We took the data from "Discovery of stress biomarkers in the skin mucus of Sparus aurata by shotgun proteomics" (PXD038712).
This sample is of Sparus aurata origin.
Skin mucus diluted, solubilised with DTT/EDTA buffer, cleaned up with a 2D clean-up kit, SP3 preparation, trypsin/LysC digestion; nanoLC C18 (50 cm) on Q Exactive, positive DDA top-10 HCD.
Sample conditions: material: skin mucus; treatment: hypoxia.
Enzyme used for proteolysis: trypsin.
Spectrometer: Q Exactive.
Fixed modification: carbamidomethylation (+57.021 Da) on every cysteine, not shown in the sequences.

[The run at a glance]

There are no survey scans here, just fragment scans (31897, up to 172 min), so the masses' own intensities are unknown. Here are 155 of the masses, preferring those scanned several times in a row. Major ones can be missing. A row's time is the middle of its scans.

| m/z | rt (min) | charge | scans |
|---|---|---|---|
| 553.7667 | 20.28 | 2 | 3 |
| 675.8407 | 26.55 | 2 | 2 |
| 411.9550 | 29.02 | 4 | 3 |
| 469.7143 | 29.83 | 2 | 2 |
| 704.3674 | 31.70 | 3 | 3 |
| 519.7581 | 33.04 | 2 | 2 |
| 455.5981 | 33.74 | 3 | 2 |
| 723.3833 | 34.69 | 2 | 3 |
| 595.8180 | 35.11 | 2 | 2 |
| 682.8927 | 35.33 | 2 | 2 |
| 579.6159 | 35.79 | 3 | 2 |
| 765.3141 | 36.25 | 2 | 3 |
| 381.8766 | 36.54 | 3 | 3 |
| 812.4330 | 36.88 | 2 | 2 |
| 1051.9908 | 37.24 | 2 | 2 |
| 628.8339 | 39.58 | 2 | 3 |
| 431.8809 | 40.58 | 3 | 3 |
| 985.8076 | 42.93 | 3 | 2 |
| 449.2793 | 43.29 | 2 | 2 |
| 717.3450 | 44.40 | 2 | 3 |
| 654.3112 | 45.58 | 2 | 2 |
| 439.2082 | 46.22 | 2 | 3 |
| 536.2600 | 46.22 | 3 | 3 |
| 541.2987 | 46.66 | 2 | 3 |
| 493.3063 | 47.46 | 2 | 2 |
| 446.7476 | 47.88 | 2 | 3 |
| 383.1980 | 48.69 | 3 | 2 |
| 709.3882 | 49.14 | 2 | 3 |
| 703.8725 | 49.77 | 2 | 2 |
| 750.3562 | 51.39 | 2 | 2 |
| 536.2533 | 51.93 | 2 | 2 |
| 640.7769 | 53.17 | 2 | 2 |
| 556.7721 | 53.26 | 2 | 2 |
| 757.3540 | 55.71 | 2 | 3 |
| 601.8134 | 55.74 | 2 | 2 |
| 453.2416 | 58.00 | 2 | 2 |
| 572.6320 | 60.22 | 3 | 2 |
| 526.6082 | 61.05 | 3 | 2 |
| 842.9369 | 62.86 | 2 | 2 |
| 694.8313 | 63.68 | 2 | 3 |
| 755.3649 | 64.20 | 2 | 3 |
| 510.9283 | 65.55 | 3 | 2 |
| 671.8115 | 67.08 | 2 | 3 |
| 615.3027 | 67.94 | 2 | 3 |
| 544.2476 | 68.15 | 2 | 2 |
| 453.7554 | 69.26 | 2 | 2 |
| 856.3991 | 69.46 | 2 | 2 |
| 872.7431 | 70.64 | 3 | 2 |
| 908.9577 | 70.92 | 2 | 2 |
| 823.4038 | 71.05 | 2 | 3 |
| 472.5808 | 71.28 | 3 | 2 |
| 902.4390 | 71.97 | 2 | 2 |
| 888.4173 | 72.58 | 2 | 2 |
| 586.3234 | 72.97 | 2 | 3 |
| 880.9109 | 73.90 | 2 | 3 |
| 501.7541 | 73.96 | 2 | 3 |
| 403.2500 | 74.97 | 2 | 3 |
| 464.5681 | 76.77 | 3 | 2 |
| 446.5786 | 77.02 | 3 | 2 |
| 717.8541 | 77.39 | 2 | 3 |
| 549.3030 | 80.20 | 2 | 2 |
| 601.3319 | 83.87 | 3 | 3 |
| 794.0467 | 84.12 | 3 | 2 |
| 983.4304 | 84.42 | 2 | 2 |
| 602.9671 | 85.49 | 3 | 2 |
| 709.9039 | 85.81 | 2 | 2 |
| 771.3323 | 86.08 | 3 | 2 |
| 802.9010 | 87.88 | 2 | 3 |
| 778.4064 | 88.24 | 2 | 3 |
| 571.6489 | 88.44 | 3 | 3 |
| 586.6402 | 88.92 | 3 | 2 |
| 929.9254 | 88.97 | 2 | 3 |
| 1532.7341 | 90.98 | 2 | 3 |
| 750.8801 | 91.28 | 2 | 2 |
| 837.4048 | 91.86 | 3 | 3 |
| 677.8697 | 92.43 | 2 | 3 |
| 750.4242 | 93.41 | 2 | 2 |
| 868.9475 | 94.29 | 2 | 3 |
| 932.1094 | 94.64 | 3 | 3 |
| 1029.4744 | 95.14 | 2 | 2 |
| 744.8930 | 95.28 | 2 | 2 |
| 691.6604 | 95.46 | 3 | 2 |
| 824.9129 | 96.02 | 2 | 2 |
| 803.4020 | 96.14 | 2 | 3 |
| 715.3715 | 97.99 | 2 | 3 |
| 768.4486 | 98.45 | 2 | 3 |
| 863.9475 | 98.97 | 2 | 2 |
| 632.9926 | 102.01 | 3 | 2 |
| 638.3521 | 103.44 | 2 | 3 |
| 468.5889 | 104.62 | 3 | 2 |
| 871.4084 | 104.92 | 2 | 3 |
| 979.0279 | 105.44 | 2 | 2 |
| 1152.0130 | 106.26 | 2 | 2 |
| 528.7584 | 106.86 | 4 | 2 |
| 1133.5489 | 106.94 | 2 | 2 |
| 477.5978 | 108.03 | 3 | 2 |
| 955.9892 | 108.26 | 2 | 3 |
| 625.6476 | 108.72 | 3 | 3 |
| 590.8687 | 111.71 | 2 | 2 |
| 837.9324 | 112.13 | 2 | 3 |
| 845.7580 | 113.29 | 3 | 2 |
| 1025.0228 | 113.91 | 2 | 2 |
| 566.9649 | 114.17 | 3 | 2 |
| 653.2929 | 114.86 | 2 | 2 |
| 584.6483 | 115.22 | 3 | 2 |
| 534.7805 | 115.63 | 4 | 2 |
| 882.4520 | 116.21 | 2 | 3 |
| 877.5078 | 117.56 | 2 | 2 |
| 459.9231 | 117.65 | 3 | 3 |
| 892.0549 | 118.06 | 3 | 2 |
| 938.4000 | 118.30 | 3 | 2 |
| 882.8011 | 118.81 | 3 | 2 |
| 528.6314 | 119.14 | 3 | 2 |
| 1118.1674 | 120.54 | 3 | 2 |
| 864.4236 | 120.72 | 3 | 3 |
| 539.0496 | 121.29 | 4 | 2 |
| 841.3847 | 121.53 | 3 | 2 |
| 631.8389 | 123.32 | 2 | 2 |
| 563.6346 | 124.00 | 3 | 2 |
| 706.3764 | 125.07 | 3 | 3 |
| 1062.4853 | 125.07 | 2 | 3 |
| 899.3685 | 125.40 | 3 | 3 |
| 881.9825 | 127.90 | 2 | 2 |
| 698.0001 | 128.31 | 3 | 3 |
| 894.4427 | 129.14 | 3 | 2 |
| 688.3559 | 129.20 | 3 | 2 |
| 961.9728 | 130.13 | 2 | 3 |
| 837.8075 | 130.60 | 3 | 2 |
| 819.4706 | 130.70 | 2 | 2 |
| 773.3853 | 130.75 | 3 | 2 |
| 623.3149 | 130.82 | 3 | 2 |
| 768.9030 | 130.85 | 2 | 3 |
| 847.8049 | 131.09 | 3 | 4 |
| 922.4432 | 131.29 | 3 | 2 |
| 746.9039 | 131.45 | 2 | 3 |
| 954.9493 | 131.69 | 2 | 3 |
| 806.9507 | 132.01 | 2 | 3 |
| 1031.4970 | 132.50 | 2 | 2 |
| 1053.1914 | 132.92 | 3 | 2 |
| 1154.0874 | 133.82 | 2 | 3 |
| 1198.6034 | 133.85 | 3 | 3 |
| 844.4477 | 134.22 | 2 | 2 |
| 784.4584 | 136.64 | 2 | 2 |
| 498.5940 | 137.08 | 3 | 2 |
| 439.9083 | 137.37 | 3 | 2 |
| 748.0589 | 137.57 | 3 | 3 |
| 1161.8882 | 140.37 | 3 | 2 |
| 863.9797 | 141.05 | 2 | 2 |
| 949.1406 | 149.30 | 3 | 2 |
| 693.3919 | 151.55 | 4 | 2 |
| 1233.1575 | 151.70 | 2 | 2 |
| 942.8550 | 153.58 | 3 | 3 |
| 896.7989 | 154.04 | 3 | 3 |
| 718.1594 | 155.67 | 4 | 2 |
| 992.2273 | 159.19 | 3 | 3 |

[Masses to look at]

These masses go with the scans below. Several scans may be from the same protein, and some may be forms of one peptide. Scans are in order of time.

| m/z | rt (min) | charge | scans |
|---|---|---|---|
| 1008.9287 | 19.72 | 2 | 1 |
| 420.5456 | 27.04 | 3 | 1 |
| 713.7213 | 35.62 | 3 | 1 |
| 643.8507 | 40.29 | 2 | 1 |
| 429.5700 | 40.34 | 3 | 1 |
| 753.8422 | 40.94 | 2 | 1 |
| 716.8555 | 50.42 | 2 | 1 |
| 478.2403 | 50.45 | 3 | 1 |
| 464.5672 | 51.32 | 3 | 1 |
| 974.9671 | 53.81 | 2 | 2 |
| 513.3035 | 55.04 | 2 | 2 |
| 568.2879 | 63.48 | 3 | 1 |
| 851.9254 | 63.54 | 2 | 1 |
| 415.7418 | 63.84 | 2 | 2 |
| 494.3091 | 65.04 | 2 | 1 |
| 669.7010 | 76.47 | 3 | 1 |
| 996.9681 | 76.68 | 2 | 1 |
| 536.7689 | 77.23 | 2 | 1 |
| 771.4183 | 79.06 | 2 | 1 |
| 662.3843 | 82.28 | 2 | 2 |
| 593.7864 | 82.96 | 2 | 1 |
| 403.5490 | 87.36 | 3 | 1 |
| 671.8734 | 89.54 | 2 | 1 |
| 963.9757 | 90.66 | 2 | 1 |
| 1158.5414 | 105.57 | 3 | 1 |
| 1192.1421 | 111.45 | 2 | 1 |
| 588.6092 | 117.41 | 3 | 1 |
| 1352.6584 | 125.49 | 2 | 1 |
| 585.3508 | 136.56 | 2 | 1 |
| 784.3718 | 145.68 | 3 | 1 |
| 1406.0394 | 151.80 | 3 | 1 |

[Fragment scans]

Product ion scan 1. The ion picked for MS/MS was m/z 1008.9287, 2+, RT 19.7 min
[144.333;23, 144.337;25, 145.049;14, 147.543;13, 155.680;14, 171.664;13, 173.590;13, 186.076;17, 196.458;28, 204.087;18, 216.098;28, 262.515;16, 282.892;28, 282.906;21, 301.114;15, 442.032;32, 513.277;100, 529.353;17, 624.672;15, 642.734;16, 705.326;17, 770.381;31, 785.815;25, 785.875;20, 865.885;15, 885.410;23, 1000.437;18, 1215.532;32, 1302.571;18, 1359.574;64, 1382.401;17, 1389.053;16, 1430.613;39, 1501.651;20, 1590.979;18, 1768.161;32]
Proposed peptides:
#1 SQQGDAAGSSQDDEQPGPSR - 0.99
Protein: RNA polymerase II subunit A C-terminal domain phosphatase (CTDP1, A0A671TIJ7)
Marked peaks: {"216.10": "b2", "301.11": "QGD internal", "513.28": "y5", "770.38": "y7", "885.41": "y8", "1000.44": "y9", "1215.53": "y11", "1302.57": "y12", "1359.57": "y13", "1430.61": "y14", "1501.65": "y15"}

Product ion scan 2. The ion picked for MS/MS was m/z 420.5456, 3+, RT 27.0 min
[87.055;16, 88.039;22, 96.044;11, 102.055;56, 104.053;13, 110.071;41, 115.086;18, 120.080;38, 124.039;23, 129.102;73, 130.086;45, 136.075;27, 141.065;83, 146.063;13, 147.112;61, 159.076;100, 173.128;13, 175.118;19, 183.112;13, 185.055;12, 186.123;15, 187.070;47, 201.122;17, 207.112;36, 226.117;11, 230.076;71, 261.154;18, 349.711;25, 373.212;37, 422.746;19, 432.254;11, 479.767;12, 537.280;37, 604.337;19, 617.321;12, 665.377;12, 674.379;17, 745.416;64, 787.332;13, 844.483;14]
Proposed peptides:
#1 GEDNVAERLEK - 0.99
Protein: ATP-binding cassette sub-family F member 1 (ABCF1, A0A671U290)
Marked peaks: {"87.06": "N immonium", "88.04": "D immonium", "102.06": "E immonium", "129.10": "y1-H2O", "130.09": "y1-NH3", "147.11": "y1", "159.08": "a2", "187.07": "b2", "373.21": "y6(2+)", "422.75": "y7(2+)", "479.77": "y8(2+)", "537.28": "y9(2+)", "674.38": "y5", "745.42": "y6", "844.48": "y7"}

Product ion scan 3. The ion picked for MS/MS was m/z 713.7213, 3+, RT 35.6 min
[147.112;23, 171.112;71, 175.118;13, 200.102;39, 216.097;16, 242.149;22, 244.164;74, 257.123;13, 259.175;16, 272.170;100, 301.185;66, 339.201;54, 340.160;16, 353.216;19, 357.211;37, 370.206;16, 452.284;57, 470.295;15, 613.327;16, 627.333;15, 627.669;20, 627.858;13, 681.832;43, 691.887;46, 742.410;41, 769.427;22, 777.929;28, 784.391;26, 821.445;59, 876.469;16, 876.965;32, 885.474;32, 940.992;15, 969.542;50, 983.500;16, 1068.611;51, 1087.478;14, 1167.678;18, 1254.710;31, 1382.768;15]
Proposed peptides:
#1 VAAQQSATGASVVTVRPSQPGK - 0.99
Protein: Host cell factor 1 (hcfc1a, A0A671W5X0)
Marked peaks: {"147.11": "y1", "171.11": "b2", "200.10": "AQ internal", "216.10": "QS internal", "242.15": "b3", "257.12": "QQ internal", "301.19": "y3", "357.21": "ASVV internal", "370.21": "b4", "613.33": "y6", "627.86": "y12(2+)", "691.89": "y14(2+)", "742.41": "y15(2+)", "769.43": "y7", "777.93": "y16(2+)", "821.45": "y17(2+)", "876.47": "y18-H2O(2+)", "876.97": "y18-NH3(2+)", "885.47": "y18(2+)", "940.99": "y19-NH3(2+)", "969.54": "y9", "1068.61": "y10", "1167.68": "y11", "1254.71": "y12", "1382.77": "y14"}

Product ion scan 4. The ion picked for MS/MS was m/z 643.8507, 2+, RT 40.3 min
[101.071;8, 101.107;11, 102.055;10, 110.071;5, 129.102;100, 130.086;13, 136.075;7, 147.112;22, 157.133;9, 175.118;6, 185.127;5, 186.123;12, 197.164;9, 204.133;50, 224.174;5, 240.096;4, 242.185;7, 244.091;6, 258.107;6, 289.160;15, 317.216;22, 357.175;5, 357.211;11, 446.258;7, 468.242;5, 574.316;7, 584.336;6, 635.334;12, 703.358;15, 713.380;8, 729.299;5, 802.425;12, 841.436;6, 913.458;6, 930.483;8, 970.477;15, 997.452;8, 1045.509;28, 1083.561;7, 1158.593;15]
Proposed peptides:
#1 KLDQVEQELGK - 0.99
Protein: ATP synthase peripheral stalk subunit OSCP, mitochondrial (ATP5O, A0A0F6MX75)
Marked peaks: {"101.07": "Q immonium", "101.11": "a1", "102.06": "E immonium", "129.10": "y1-H2O", "130.09": "y1-NH3", "147.11": "y1", "186.12": "y2-H2O", "204.13": "y2", "224.17": "b2-H2O", "240.10": "EQ-H2O internal", "242.19": "b2", "244.09": "DQ internal", "258.11": "EQ internal", "317.22": "y3", "357.18": "LDQ internal", "357.21": "b3", "446.26": "y4", "468.24": "b4-NH3", "574.32": "y5", "584.34": "b5", "635.33": "precursor-NH3(2+)", "703.36": "y6", "713.38": "b6", "802.43": "y7", "841.44": "b7", "913.46": "y8-NH3", "930.48": "y8", "970.48": "b8", "1045.51": "y9", "1083.56": "b9", "1158.59": "y10"}

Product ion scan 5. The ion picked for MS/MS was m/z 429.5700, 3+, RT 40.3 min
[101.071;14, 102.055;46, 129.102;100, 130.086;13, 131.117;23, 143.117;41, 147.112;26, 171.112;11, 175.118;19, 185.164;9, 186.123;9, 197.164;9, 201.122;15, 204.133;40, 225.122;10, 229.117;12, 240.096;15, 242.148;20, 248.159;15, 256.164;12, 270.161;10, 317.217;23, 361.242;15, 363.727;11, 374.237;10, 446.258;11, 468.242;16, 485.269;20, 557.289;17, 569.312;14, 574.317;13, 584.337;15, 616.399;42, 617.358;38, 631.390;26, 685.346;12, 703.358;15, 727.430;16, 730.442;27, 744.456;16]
The same neutral mass as scan 4, at another charge and at about the same time. Recurring here: that scan's b5, y1, y2, y3, y4, y5 and y6.
Proposed peptides:
#1 KLDQVEQELGK - 0.99
Protein: ATP synthase peripheral stalk subunit OSCP, mitochondrial (ATP5O, A0A0F6MX75)
Marked peaks: {"101.07": "Q immonium", "102.06": "E immonium", "129.10": "y1-H2O", "130.09": "y1-NH3", "147.11": "y1", "186.12": "y2-H2O", "204.13": "y2", "317.22": "y3", "446.26": "y4", "468.24": "b4-NH3", "485.27": "b4", "557.29": "y5-NH3", "574.32": "y5", "584.34": "b5", "685.35": "y6-H2O", "703.36": "y6"}

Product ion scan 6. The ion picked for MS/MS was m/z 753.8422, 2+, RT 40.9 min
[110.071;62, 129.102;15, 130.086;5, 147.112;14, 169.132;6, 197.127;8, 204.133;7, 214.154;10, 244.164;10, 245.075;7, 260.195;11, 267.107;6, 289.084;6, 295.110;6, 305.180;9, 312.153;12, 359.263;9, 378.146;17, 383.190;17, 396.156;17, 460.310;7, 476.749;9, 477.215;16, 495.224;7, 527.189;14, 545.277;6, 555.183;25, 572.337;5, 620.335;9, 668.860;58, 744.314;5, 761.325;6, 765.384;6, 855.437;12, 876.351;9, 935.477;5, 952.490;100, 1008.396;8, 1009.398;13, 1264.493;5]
Proposed peptides:
#1 (ac)-MDEHPGGGGVGAGAPR - 0.90
Protein: Striatin-3 (STRN3, A0A671UCZ8)
Marked peaks: {"110.07": "H immonium", "289.08": "b2", "476.75": "y12(2+)", "527.19": "a4", "545.28": "y13(2+)", "555.18": "b4", "855.44": "y11", "952.49": "y12"}

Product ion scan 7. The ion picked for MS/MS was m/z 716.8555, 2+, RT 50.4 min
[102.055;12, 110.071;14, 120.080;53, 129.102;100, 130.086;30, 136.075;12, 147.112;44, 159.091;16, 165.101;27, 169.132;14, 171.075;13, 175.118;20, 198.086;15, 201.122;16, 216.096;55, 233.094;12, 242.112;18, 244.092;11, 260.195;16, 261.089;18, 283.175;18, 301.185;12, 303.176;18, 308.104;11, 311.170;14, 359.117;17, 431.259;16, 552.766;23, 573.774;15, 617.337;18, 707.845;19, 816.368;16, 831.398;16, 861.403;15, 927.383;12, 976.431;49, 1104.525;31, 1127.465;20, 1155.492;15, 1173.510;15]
Proposed peptides:
#1 GGTLKDDEWGNIK - 0.99
Protein: Ubiquitin carboxyl-terminal hydrolase (USP14, A0A671Y160)
Marked peaks: {"102.06": "E immonium", "129.10": "y1-H2O", "130.09": "y1-NH3", "147.11": "y1", "159.09": "W immonium", "198.09": "b3-H2O", "216.10": "b3", "260.20": "y2", "311.17": "b4-H2O", "431.26": "y4", "552.77": "y9(2+)", "617.34": "y5", "707.85": "precursor-H2O(2+)", "816.37": "b8", "861.40": "y7", "976.43": "y8", "1104.53": "y9", "1155.49": "b11-H2O", "1173.51": "b11"}

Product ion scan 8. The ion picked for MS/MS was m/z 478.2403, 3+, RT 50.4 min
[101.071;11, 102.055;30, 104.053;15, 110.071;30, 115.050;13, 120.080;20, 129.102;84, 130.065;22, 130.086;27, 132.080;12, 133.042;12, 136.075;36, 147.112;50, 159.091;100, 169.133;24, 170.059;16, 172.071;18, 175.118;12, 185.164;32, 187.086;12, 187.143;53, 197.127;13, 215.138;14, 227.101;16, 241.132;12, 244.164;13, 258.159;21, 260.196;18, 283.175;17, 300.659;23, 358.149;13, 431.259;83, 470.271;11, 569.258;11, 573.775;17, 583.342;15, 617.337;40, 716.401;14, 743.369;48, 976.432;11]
Same neutral mass as scan 7, in a different charge state and at about the same time. Recurring here: that scan's y1, y2, y4, y5 and y8.
Proposed peptides:
#1 GGTLKDDEWGNIK - 0.99
Protein: Ubiquitin carboxyl-terminal hydrolase (USP14, A0A671Y160)
Marked peaks: {"102.06": "E immonium", "115.05": "b2", "129.10": "y1-H2O", "130.09": "y1-NH3", "147.11": "y1", "159.09": "W immonium", "260.20": "y2", "300.66": "y5-NH3(2+)", "358.15": "WGN internal", "431.26": "y4", "617.34": "y5", "976.43": "y8"}

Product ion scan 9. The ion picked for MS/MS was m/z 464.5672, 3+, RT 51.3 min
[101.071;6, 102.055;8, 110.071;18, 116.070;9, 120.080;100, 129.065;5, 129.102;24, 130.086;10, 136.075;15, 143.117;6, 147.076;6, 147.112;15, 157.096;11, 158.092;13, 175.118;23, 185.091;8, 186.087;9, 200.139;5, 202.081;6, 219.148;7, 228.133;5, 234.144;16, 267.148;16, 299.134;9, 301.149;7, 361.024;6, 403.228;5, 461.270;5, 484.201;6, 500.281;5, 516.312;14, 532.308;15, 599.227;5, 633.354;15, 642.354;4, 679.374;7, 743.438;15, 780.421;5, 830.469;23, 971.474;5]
Proposed peptides:
#1 QKEDDPFANLSK - 0.90
Protein: ATP-binding cassette sub-family F member 1 (ABCF1, A0A671U290)
Marked peaks: {"101.07": "a1", "102.06": "E immonium", "120.08": "b2-H2O(2+)", "129.10": "y1-H2O", "130.09": "y1-NH3", "147.11": "y1", "185.09": "b3-NH3(2+)", "234.14": "y2", "461.27": "y4", "484.20": "b4-NH3", "532.31": "y5", "599.23": "b5-NH3", "679.37": "y6"}

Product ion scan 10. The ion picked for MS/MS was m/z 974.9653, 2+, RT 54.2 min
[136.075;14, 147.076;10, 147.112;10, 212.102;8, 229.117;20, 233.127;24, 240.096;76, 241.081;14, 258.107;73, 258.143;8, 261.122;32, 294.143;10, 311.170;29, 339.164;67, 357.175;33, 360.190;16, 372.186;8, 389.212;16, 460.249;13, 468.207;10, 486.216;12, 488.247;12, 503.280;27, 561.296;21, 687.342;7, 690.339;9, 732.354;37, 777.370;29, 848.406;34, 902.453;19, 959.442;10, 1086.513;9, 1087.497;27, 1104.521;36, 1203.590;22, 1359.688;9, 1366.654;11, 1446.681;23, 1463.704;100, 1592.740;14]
Proposed peptides:
#1 EQVEPYVQQASETANQK - 0.99
Protein: Apolipoprotein Eb (apoeb, A0A2R2UKZ3)
Marked peaks: {"136.08": "Y immonium", "147.11": "y1", "229.12": "VE internal", "233.13": "PY-CO internal", "240.10": "b2-H2O", "241.08": "b2-NH3", "258.11": "b2", "258.14": "y2-NH3", "261.12": "PY internal", "339.16": "b3-H2O", "357.18": "b3", "360.19": "PYV internal", "372.19": "y3-NH3", "389.21": "y3", "460.25": "y4", "468.21": "b4-H2O", "486.22": "b4", "488.25": "PYVQ internal", "561.30": "y5", "687.34": "PYVQQA internal", "690.34": "y6", "732.35": "y13(2+)", "777.37": "y7", "848.41": "y8", "959.44": "y9-NH3", "1086.51": "y10-H2O", "1087.50": "y10-NH3", "1104.52": "y10", "1203.59": "y11", "1366.65": "y12", "1446.68": "y13-NH3", "1463.70": "y13", "1592.74": "y14"}

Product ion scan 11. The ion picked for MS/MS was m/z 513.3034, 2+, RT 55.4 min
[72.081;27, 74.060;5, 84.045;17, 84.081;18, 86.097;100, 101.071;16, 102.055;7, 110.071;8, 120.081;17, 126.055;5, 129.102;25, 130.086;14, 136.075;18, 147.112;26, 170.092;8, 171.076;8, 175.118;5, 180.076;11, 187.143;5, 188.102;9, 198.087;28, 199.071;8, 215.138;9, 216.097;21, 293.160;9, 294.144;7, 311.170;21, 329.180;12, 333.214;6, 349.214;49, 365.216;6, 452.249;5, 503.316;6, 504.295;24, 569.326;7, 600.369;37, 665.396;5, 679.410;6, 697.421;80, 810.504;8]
Proposed peptides:
#1 QSLPPGLSVK - 0.99
Protein: Large ribosomal subunit protein eL38 (RPL38, A0A671WSG5)
Marked peaks: {"72.08": "V immonium", "84.05": "Q-NH3 immonium", "84.08": "K-NH3 immonium", "86.10": "L/I immonium", "101.07": "a1", "129.10": "y1-H2O", "130.09": "y1-NH3", "147.11": "y1", "188.10": "a2", "198.09": "b2-H2O", "199.07": "b2-NH3", "216.10": "b2", "311.17": "b3-H2O", "329.18": "b3", "333.21": "y3", "349.21": "y7(2+)", "365.22": "LPPG internal", "452.25": "PPGLS internal", "503.32": "y5", "504.30": "precursor-H2O(2+)", "600.37": "y6", "679.41": "y7-H2O", "697.42": "y7", "810.50": "y8"}

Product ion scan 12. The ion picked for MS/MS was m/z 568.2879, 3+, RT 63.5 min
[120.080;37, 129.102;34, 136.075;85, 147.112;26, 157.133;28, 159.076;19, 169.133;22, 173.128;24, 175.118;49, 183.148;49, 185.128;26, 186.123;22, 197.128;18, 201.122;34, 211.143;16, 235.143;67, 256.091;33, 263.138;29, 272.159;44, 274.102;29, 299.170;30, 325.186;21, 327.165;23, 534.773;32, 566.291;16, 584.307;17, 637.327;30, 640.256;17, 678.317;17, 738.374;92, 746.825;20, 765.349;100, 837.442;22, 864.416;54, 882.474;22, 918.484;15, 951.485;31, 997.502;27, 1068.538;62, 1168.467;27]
Proposed peptides:
#1 GDTVYVADTENHLIR - 0.90
Protein: NHL repeat-containing protein 2 (NHLRC2, A0A671X1Z6)
Marked peaks: {"136.08": "Y immonium", "175.12": "y1", "256.09": "b3-H2O", "274.10": "b3", "534.77": "y9(2+)", "584.31": "y10(2+)", "882.47": "y7", "997.50": "y8", "1068.54": "y9"}
Likely interfering peptide: LANVTAIYDR (2+, m/z 568.31): b2 185.13, b3 299.17, y4 566.29, y5 637.33, y6 738.37, y7 837.44, y8 951.49

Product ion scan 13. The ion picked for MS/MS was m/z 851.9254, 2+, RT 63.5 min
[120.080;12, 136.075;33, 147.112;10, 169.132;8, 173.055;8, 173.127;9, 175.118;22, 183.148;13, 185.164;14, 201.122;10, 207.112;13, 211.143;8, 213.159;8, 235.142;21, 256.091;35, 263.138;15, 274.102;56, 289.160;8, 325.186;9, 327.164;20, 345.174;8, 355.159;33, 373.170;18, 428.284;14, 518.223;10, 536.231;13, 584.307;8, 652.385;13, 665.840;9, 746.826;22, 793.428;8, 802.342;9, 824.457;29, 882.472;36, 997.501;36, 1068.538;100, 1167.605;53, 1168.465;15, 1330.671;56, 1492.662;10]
The same neutral mass as scan 12, in a different charge state and at about the same time. Shared peaks include that scan's b3, y1, y7, y8, y9 and y10(2+).
Proposed peptides:
#1 GDTVYVADTENHLIR - 0.99
Protein: NHL repeat-containing protein 2 (NHLRC2, A0A671X1Z6)
Marked peaks: {"136.08": "Y immonium", "173.06": "b2", "173.13": "TV-CO internal", "175.12": "y1", "201.12": "TV internal", "235.14": "VY-CO internal", "256.09": "b3-H2O", "263.14": "VY internal", "274.10": "b3", "345.17": "a4", "355.16": "b4-H2O", "373.17": "b4", "518.22": "b5-H2O", "536.23": "b5", "584.31": "y10(2+)", "652.39": "y5", "665.84": "y11(2+)", "882.47": "y7", "997.50": "y8", "1068.54": "y9", "1167.61": "y10", "1330.67": "y11"}

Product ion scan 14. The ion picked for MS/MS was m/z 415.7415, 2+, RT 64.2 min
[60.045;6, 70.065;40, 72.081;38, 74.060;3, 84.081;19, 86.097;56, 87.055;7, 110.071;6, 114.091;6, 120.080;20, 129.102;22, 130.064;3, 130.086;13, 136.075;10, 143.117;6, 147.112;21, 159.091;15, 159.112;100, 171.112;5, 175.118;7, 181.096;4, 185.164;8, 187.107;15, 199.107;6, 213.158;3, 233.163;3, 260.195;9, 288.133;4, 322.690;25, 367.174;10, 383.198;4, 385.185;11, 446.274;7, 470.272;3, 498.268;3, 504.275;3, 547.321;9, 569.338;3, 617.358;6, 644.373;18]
Proposed peptides: no confident match

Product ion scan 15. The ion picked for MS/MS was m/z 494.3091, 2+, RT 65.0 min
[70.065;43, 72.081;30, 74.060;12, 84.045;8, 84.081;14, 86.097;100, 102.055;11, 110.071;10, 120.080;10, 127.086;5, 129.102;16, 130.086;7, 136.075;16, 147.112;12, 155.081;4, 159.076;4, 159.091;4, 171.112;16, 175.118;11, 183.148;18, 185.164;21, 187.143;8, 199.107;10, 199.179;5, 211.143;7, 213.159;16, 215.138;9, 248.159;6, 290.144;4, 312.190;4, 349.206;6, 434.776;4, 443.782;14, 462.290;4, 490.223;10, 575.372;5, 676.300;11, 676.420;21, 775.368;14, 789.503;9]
Proposed peptides:
#1 TPITILTTK - 0.99
Protein: Host cell factor 1 (hcfc1a, A0A671W5X0)
Marked peaks: {"70.07": "P immonium", "74.06": "a1", "84.08": "K-NH3 immonium", "86.10": "L/I immonium", "129.10": "y1-H2O", "130.09": "y1-NH3", "147.11": "y1", "171.11": "a2", "183.15": "PI-CO internal", "187.14": "IT-CO internal", "199.11": "b2", "211.14": "PI internal", "215.14": "IT internal", "248.16": "y2", "312.19": "b3", "349.21": "y3", "434.78": "y8-H2O(2+)", "443.78": "y8(2+)", "462.29": "y4", "575.37": "y5", "676.42": "y6", "789.50": "y7"}

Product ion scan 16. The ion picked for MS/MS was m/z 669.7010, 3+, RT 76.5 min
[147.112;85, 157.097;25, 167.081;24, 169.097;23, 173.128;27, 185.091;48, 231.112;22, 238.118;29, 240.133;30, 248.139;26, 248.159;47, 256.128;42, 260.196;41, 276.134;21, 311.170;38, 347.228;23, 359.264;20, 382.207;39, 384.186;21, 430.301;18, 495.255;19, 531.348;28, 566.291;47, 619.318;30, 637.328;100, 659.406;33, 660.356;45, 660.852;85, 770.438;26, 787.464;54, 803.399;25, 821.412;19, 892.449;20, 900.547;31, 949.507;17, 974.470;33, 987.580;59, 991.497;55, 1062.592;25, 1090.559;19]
Proposed peptides:
#1 SPAPAAAAPSAQSLQQTAVLK - 0.99
Protein: Host cell factor 1 (hcfc1a, A0A671W5X0)
Marked peaks: {"147.11": "y1", "157.10": "a2", "167.08": "b2-H2O", "169.10": "PA internal", "185.09": "b2", "238.12": "b3-H2O", "240.13": "APA internal", "256.13": "b3", "260.20": "y2", "311.17": "APAA internal", "359.26": "y3", "382.21": "PAAAA internal", "384.19": "PSAQ internal", "430.30": "y4", "495.26": "b6", "531.35": "y5", "566.29": "b7", "619.32": "b8-H2O", "637.33": "b8", "659.41": "y6", "770.44": "y7-NH3", "787.46": "y7", "803.40": "b10-H2O", "821.41": "b10", "892.45": "b11", "900.55": "y8", "987.58": "y9"}

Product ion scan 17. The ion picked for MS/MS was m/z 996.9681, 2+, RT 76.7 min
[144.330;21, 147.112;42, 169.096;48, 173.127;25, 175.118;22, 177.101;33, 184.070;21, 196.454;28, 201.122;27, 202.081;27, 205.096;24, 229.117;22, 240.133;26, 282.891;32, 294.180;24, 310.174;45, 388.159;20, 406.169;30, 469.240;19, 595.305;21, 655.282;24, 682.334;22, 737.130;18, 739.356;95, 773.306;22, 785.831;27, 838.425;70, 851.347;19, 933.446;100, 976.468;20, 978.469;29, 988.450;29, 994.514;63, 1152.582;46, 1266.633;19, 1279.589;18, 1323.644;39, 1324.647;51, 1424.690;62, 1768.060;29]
Proposed peptides:
#1 GFNSYTGNSAGVVGSGEVYK - 0.99
Protein: Afadin, adherens junction formation factor (AFDN, A0A671V2N2)
Marked peaks: {"147.11": "y1", "177.10": "a2", "184.07": "NS-H2O internal", "201.12": "EV-CO internal", "202.08": "NS internal", "205.10": "b2", "229.12": "EV internal", "310.17": "y2", "388.16": "b4-H2O", "406.17": "b4", "595.31": "y5", "682.33": "y6", "739.36": "y7", "838.43": "y8", "988.45": "precursor-NH3(2+)", "994.51": "y10", "1152.58": "y12", "1266.63": "y13", "1323.64": "y14", "1324.65": "y14+i", "1424.69": "y15"}

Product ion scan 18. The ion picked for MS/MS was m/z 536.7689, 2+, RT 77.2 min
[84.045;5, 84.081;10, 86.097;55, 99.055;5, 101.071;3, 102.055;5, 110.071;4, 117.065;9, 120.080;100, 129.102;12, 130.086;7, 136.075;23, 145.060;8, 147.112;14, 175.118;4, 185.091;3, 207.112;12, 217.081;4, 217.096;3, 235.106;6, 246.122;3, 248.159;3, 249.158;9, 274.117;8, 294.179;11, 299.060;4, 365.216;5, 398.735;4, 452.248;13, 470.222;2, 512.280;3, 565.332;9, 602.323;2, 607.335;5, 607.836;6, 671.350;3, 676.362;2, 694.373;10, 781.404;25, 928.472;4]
Proposed peptides:
#1 GSFSEISAFK - 0.99
Protein: Host cell factor 1 (hcfc1a, A0A671W5X0)
Marked peaks: {"84.05": "E-H2O immonium", "84.08": "K-NH3 immonium", "86.10": "L/I immonium", "102.06": "E immonium", "117.07": "a2", "120.08": "F immonium", "129.10": "y1-H2O", "130.09": "y1-NH3", "145.06": "b2", "147.11": "y1", "207.11": "SF-CO internal", "217.08": "SE internal", "217.10": "SF-H2O internal", "235.11": "SF internal", "274.12": "b3-H2O", "294.18": "y2", "365.22": "y3", "452.25": "y4", "565.33": "y5", "676.36": "y6-H2O", "694.37": "y6", "781.40": "y7", "928.47": "y8"}

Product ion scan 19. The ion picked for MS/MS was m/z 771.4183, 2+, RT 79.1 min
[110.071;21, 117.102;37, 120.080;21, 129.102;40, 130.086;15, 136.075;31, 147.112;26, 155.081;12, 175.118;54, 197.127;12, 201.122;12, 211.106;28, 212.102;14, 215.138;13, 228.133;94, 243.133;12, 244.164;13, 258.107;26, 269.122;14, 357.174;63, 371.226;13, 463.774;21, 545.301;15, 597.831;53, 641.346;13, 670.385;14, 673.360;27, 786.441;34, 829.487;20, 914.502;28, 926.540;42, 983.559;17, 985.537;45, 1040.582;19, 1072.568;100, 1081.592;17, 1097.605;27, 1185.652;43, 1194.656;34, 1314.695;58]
Proposed peptides:
#1 VQELSAQIQELQR - 0.99
Protein: Structural maintenance of chromosomes protein (SMC2, A0A671YH47)
Marked peaks: {"175.12": "y1", "201.12": "LS internal", "211.11": "b2-NH3", "215.14": "EL-CO internal", "228.13": "b2", "243.13": "EL internal", "258.11": "QE internal", "357.17": "b3", "545.30": "y4", "673.36": "y5", "786.44": "y6", "914.50": "y7", "985.54": "y8", "1072.57": "y9", "1185.65": "y10", "1314.70": "y11"}
Likely interfering peptide: SSSSPGGGPPPIVTFR (2+, m/z 771.89): y7 829.49, y8 926.54, y9 983.56, y10 1040.58, y11 1097.61, y12 1194.66

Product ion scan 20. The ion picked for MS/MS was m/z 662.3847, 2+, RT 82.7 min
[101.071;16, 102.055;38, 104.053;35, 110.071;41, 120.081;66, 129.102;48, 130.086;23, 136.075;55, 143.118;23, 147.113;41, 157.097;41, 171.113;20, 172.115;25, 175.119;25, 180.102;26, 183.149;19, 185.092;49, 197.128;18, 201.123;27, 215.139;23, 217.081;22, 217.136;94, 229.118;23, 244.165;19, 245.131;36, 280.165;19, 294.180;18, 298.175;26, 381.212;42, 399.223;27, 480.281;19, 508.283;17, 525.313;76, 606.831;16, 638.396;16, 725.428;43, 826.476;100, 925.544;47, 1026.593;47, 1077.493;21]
Proposed peptides:
#1 SPLTVTSLPPGVR - 0.99
Protein: Host cell factor 1 (hcfc1a, A0A671W5X0)
Marked peaks: {"157.10": "a2", "175.12": "y1", "185.09": "b2", "197.13": "LT-H2O internal", "201.12": "TV internal", "215.14": "LT internal", "280.17": "b3-H2O", "298.18": "b3", "381.21": "b4-H2O", "399.22": "b4", "480.28": "b5-H2O", "508.28": "y5-NH3", "525.31": "y5", "638.40": "y6", "725.43": "y7", "826.48": "y8", "925.54": "y9", "1026.59": "y10"}

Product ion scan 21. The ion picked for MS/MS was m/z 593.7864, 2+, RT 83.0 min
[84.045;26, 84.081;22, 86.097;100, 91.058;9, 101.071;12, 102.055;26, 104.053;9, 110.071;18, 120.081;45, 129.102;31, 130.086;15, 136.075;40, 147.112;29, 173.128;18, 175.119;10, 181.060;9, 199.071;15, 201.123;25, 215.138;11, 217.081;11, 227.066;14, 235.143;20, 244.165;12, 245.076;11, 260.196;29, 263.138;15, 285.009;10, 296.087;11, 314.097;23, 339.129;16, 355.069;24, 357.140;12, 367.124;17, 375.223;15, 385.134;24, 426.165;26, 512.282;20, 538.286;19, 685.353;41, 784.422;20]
Proposed peptides:
#1 EDSAVFYDLK - 0.99
Protein: Probable ATP-dependent RNA helicase DDX23 (DDX23, A0A671VTA5)
Marked peaks: {"84.05": "E-H2O immonium", "84.08": "K-NH3 immonium", "86.10": "L/I immonium", "102.06": "a1", "120.08": "F immonium", "129.10": "y1-H2O", "130.09": "y1-NH3", "136.08": "Y immonium", "147.11": "y1", "217.08": "a2", "227.07": "b2-H2O", "245.08": "b2", "260.20": "y2", "314.10": "b3-H2O", "375.22": "y3", "385.13": "b4-H2O", "426.17": "FYD internal", "538.29": "y4", "685.35": "y5", "784.42": "y6"}

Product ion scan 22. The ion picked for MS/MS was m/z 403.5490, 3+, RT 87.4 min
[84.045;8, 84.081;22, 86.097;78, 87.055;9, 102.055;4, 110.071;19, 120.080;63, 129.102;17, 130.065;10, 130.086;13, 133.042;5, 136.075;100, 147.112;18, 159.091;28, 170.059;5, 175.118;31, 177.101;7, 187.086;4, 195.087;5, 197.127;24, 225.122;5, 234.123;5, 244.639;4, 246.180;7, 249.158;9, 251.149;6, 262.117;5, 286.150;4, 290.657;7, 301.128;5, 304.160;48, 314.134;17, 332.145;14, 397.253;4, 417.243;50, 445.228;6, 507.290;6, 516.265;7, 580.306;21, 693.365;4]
Proposed peptides:
#1 GHHLAWNFVK - 0.99
Protein: Aminopeptidase (erap2, A0A671VS60)
Marked peaks: {"84.08": "K-NH3 immonium", "86.10": "L/I immonium", "87.06": "N immonium", "110.07": "H immonium", "120.08": "F immonium", "129.10": "y1-H2O", "130.09": "y1-NH3", "147.11": "y1", "159.09": "W immonium", "195.09": "b2", "197.13": "y3(2+)", "234.12": "NF-CO internal", "246.18": "y2", "251.15": "HL internal", "262.12": "NF internal", "301.13": "WN internal", "314.13": "b3-H2O", "332.15": "b3", "445.23": "b4", "507.29": "y4", "516.27": "b5", "693.37": "y5"}

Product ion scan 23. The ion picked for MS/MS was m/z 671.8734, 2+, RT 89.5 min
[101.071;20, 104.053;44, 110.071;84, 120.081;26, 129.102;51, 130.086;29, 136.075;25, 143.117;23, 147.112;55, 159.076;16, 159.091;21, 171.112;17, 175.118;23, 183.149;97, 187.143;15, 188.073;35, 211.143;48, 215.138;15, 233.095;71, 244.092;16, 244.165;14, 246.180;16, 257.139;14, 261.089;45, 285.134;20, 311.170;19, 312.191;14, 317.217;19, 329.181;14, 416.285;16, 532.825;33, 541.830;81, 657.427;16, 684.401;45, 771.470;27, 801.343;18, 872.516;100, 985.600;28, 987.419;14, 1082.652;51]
Proposed peptides:
#1 MEPLTNLQVAVK - 0.99
Protein: AP complex subunit beta (AP1B1, A0A671V489)
Marked peaks: {"101.07": "Q immonium", "104.05": "M immonium", "129.10": "y1-H2O", "130.09": "y1-NH3", "143.12": "VA-CO internal", "147.11": "y1", "171.11": "VA internal", "183.15": "PL-CO internal", "187.14": "LT-CO internal", "211.14": "PL internal", "215.14": "LT internal", "233.10": "a2", "246.18": "y2", "261.09": "b2", "311.17": "LTN-H2O internal", "312.19": "PLT internal", "317.22": "y3", "329.18": "LTN internal", "416.29": "y4", "532.83": "y10-H2O(2+)", "541.83": "y10(2+)", "657.43": "y6", "771.47": "y7", "872.52": "y8", "985.60": "y9", "1082.65": "y10"}

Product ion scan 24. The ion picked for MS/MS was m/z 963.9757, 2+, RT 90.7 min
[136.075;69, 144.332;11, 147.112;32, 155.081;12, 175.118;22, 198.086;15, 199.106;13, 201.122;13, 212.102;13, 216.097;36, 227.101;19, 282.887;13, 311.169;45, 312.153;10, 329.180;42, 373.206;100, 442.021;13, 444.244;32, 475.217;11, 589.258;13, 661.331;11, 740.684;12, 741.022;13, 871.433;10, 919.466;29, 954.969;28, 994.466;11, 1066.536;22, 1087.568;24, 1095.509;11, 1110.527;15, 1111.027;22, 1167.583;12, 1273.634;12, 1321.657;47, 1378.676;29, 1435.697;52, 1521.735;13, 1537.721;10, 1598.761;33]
Proposed peptides:
#1 QSLYGGPGTFSSTSLAPEK - 0.99
Protein: Kinesin family member 21A (KIF21A, A0A671UFZ9)
Marked peaks: {"136.08": "Y immonium", "147.11": "y1", "155.08": "GP internal", "198.09": "b2-H2O", "199.11": "PE-CO internal", "201.12": "SL internal", "212.10": "GGP internal", "216.10": "b2", "227.10": "PE internal", "311.17": "b3-H2O", "312.15": "b3-NH3", "329.18": "b3", "373.21": "y3", "444.24": "y4", "475.22": "b4-NH3", "589.26": "b6-NH3", "661.33": "y13(2+)", "919.47": "y9", "954.97": "precursor-H2O(2+)", "1066.54": "y10", "1095.51": "b11", "1167.58": "y11", "1321.66": "y13", "1378.68": "y14", "1435.70": "y15", "1537.72": "b16-NH3", "1598.76": "y16"}

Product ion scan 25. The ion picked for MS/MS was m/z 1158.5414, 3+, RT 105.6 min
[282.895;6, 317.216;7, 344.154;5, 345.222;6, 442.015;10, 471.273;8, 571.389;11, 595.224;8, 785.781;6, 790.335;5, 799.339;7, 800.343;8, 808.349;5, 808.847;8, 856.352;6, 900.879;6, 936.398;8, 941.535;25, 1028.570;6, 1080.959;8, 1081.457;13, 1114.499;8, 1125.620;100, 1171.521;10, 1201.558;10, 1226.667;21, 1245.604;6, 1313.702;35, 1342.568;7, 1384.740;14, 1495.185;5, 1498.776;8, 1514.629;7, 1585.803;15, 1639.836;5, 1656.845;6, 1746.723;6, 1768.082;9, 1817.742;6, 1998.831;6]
Proposed peptides:
#1 EGGELNGGGDRGQDTATMAASNASTPSPSADLLGIR - 0.90
Protein: AP-2 complex subunit alpha (AP2A1, A0A671YEG3)
Marked peaks: {"344.15": "AASN internal", "345.22": "y3", "471.27": "y9(2+)", "571.39": "y5", "799.34": "b17-H2O(2+)", "808.35": "b17(2+)", "808.85": "b17(2+)+i", "900.88": "b19-NH3(2+)", "936.40": "b20-NH3(2+)", "941.54": "y9", "1028.57": "y10", "1080.96": "b23(2+)", "1081.46": "b12-H2O", "1125.62": "y11", "1226.67": "y12", "1313.70": "y13", "1342.57": "b14", "1384.74": "y14", "1498.78": "y15", "1514.63": "b16", "1585.80": "y16", "1639.84": "y17-NH3", "1656.85": "y17", "1746.72": "b18", "1817.74": "b19"}

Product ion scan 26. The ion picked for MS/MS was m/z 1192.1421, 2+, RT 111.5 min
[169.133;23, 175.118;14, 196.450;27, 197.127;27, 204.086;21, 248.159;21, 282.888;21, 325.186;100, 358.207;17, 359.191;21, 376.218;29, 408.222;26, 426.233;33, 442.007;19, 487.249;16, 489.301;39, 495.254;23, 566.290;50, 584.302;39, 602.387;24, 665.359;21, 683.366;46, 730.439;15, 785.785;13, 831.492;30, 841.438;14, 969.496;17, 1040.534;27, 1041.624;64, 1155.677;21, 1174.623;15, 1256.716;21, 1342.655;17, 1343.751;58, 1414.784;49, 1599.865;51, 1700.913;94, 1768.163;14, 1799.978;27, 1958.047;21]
Proposed peptides:
#1 PVQTSAVTGQASTNPLTQIIQTK - 0.99
Protein: Host cell factor 1 (hcfc1a, A0A671W5X0)
Marked peaks: {"169.13": "a2", "197.13": "b2", "248.16": "y2", "325.19": "b3", "358.21": "y3-H2O", "359.19": "y3-NH3", "376.22": "y3", "408.22": "b4-H2O", "426.23": "b4", "489.30": "y4", "495.25": "b5-H2O", "566.29": "b6-H2O", "584.30": "b6", "602.39": "y5", "665.36": "b7-H2O", "683.37": "b7", "730.44": "y6", "831.49": "y7", "841.44": "b9", "969.50": "b10", "1040.53": "b11", "1041.62": "y9", "1155.68": "y10", "1256.72": "y11", "1342.66": "b14", "1343.75": "y12", "1414.78": "y13", "1599.87": "y15", "1700.91": "y16", "1799.98": "y17", "1958.05": "y19"}

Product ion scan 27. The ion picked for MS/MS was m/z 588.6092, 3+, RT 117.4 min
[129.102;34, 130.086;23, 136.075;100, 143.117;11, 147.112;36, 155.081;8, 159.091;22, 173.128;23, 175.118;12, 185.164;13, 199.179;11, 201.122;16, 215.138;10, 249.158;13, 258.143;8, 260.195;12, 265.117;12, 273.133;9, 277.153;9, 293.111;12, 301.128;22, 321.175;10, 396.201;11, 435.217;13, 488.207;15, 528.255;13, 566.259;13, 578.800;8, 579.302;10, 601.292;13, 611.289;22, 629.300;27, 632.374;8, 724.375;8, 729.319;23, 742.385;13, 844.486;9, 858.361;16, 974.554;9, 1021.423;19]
Proposed peptides: unassigned

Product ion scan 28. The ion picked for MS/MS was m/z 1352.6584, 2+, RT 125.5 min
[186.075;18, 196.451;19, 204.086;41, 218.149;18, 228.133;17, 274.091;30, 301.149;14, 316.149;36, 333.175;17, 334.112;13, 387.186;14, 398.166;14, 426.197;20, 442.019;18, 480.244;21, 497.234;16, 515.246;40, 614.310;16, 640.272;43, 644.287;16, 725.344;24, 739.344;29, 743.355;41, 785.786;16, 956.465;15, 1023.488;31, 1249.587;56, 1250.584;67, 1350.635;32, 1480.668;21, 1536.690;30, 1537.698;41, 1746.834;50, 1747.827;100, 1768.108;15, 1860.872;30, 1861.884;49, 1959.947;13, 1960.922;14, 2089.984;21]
Proposed peptides: unassigned

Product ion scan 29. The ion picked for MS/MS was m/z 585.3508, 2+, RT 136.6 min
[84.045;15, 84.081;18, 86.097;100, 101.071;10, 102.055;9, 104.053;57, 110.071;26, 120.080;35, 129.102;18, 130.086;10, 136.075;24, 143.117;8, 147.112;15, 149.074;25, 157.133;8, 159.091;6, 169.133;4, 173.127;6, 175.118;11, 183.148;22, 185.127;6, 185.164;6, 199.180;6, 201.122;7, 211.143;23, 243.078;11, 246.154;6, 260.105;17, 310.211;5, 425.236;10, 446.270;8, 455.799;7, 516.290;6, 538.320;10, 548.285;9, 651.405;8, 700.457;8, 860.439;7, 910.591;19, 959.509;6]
Proposed peptides:
#1 MQPIVDILLK - 0.90
Protein: Calcium binding protein 39-like (CAB39L, A0A671VGK1)
Marked peaks: {"84.05": "Q-NH3 immonium", "84.08": "K-NH3 immonium", "86.10": "L/I immonium", "101.07": "Q immonium", "104.05": "M immonium", "129.10": "y1-H2O", "130.09": "y1-NH3", "147.11": "y1", "243.08": "b2-NH3", "260.11": "b2", "310.21": "PIV internal", "425.24": "PIVD internal", "455.80": "y8(2+)", "538.32": "PIVDI internal", "651.41": "PIVDIL internal", "700.46": "y6", "910.59": "y8"}

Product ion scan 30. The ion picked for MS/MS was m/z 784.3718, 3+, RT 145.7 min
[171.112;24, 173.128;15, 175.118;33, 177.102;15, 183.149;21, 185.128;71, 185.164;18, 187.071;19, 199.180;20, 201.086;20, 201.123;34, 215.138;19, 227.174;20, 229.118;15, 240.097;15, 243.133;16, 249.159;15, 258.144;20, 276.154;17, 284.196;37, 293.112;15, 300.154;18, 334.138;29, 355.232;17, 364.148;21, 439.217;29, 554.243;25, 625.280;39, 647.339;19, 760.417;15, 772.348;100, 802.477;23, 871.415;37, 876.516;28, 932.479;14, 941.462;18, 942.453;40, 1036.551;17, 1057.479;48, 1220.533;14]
Proposed peptides:
#1 ALVAEYLEQNYDAVFADYEK - 0.99
Protein: Calcium binding protein 39-like (CAB39L, A0A671VGK1)
Marked peaks: {"171.11": "VA internal", "185.13": "b2", "187.07": "DA internal", "201.09": "AE internal", "215.14": "LE-CO internal", "243.13": "LE internal", "258.14": "y2-H2O", "276.15": "y2", "284.20": "b3", "293.11": "EY internal", "300.15": "VAE internal", "334.14": "FAD internal", "355.23": "b4", "364.15": "AEY internal", "439.22": "y3", "554.24": "y4", "625.28": "y5", "647.34": "b6", "760.42": "b7", "772.35": "y6", "871.42": "y7", "942.45": "y8", "1057.48": "y9", "1220.53": "y10"}

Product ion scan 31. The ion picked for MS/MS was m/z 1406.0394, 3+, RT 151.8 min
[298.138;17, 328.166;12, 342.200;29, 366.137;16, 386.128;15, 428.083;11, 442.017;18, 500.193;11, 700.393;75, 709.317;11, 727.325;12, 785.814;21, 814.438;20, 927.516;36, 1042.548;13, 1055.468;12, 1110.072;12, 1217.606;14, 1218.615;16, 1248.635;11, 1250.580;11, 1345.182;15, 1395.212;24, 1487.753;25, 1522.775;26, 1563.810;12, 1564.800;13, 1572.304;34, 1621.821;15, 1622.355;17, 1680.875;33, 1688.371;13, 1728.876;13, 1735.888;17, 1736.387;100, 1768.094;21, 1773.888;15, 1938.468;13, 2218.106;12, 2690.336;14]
Proposed peptides:
#1 DLISDSNPMVVANAVAALSEIAESHPNSNLLDLNPQTINK selected as M+1 - 0.35
#2 DLISDSN(deam)PMVVANAVAALSEIAESHPNSNLLDLNPQTINK - 0.15
#3 DLISDSNPMVVAN(deam)AVAALSEIAESHPNSNLLDLNPQTINK - 0.15
Protein: AP complex subunit beta (AP1B1, A0A671V489), if the peptide is right
Marked peaks for the first candidate: {"328.17": "PMV internal", "342.20": "b3", "700.39": "y6", "727.33": "b7-H2O", "814.44": "y7", "927.52": "y8", "1042.55": "y9", "1055.47": "b10-NH3", "1217.61": "y22(2+)", "1345.18": "y25(2+)", "1522.78": "y29(2+)", "1563.81": "y30-NH3(2+)", "1572.30": "y30(2+)", "1621.82": "y31(2+)", "1680.88": "y15", "1735.89": "y33(2+)", "1736.39": "y33(2+)+i", "2218.11": "y20"}

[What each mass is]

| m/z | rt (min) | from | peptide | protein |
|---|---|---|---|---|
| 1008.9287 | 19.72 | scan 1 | SQQGDAAGSSQDDEQPGPSR | CTDP1 |
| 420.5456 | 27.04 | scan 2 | GEDNVAERLEK | ABCF1 |
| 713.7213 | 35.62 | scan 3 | VAAQQSATGASVVTVRPSQPGK | hcfc1a |
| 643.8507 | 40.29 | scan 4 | KLDQVEQELGK | ATP5O |
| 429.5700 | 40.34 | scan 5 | KLDQVEQELGK | ATP5O |
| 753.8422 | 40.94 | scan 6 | (ac)-MDEHPGGGGVGAGAPR | STRN3 |
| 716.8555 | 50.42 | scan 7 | GGTLKDDEWGNIK | USP14 |
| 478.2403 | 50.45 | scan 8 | GGTLKDDEWGNIK | USP14 |
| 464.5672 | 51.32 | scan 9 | QKEDDPFANLSK | ABCF1 |
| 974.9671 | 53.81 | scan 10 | EQVEPYVQQASETANQK | apoeb |
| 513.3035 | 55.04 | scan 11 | QSLPPGLSVK | RPL38 |
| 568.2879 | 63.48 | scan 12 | GDTVYVADTENHLIR | NHLRC2 |
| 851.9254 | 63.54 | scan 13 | GDTVYVADTENHLIR | NHLRC2 |
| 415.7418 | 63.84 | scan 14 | not assigned | - |
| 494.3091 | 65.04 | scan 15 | TPITILTTK | hcfc1a |
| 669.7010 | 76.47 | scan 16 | SPAPAAAAPSAQSLQQTAVLK | hcfc1a |
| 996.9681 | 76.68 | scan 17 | GFNSYTGNSAGVVGSGEVYK | AFDN |
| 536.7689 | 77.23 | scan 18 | GSFSEISAFK | hcfc1a |
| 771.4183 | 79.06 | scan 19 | VQELSAQIQELQR | SMC2 |
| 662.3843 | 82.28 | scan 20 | SPLTVTSLPPGVR | hcfc1a |
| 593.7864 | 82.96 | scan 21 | EDSAVFYDLK | DDX23 |
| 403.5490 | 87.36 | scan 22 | GHHLAWNFVK | erap2 |
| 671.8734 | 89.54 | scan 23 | MEPLTNLQVAVK | AP1B1 |
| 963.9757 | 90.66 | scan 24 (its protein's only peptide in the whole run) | QSLYGGPGTFSSTSLAPEK | KIF21A (rests on one peptide) |
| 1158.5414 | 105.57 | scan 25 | EGGELNGGGDRGQDTATMAASNASTPSPSADLLGIR | AP2A1 |
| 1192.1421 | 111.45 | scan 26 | PVQTSAVTGQASTNPLTQIIQTK | hcfc1a |
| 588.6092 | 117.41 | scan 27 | not assigned | - |
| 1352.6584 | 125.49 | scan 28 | not assigned | - |
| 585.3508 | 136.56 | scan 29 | MQPIVDILLK | CAB39L |
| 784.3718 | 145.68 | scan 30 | ALVAEYLEQNYDAVFADYEK | CAB39L |
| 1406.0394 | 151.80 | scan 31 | DLISDSNPMVVANAVAALSEIAESHPNSNLLDLNPQTINK selected as M+1 (only a guess) | AP1B1, if the peptide is right |

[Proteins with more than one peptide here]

- Scans 2 and 9: 2 peptides of ATP-binding cassette sub-family F member 1 (ABCF1, A0A671U290). These scans cover residues 249-260 and 409-419 of its 851 residues.
- Scans 3, 15, 16, 18, 20 and 26: 6 peptides of Host cell factor 1 (hcfc1a, A0A671W5X0). These scans cover residues 427-482, 643-665, 745-753 and 1552-1561 of its 1711 residues.
- Scans 29 and 30: 2 peptides of Calcium binding protein 39-like (CAB39L, A0A671VGK1). These scans cover residues 206-225 and 297-306 of its 347 residues.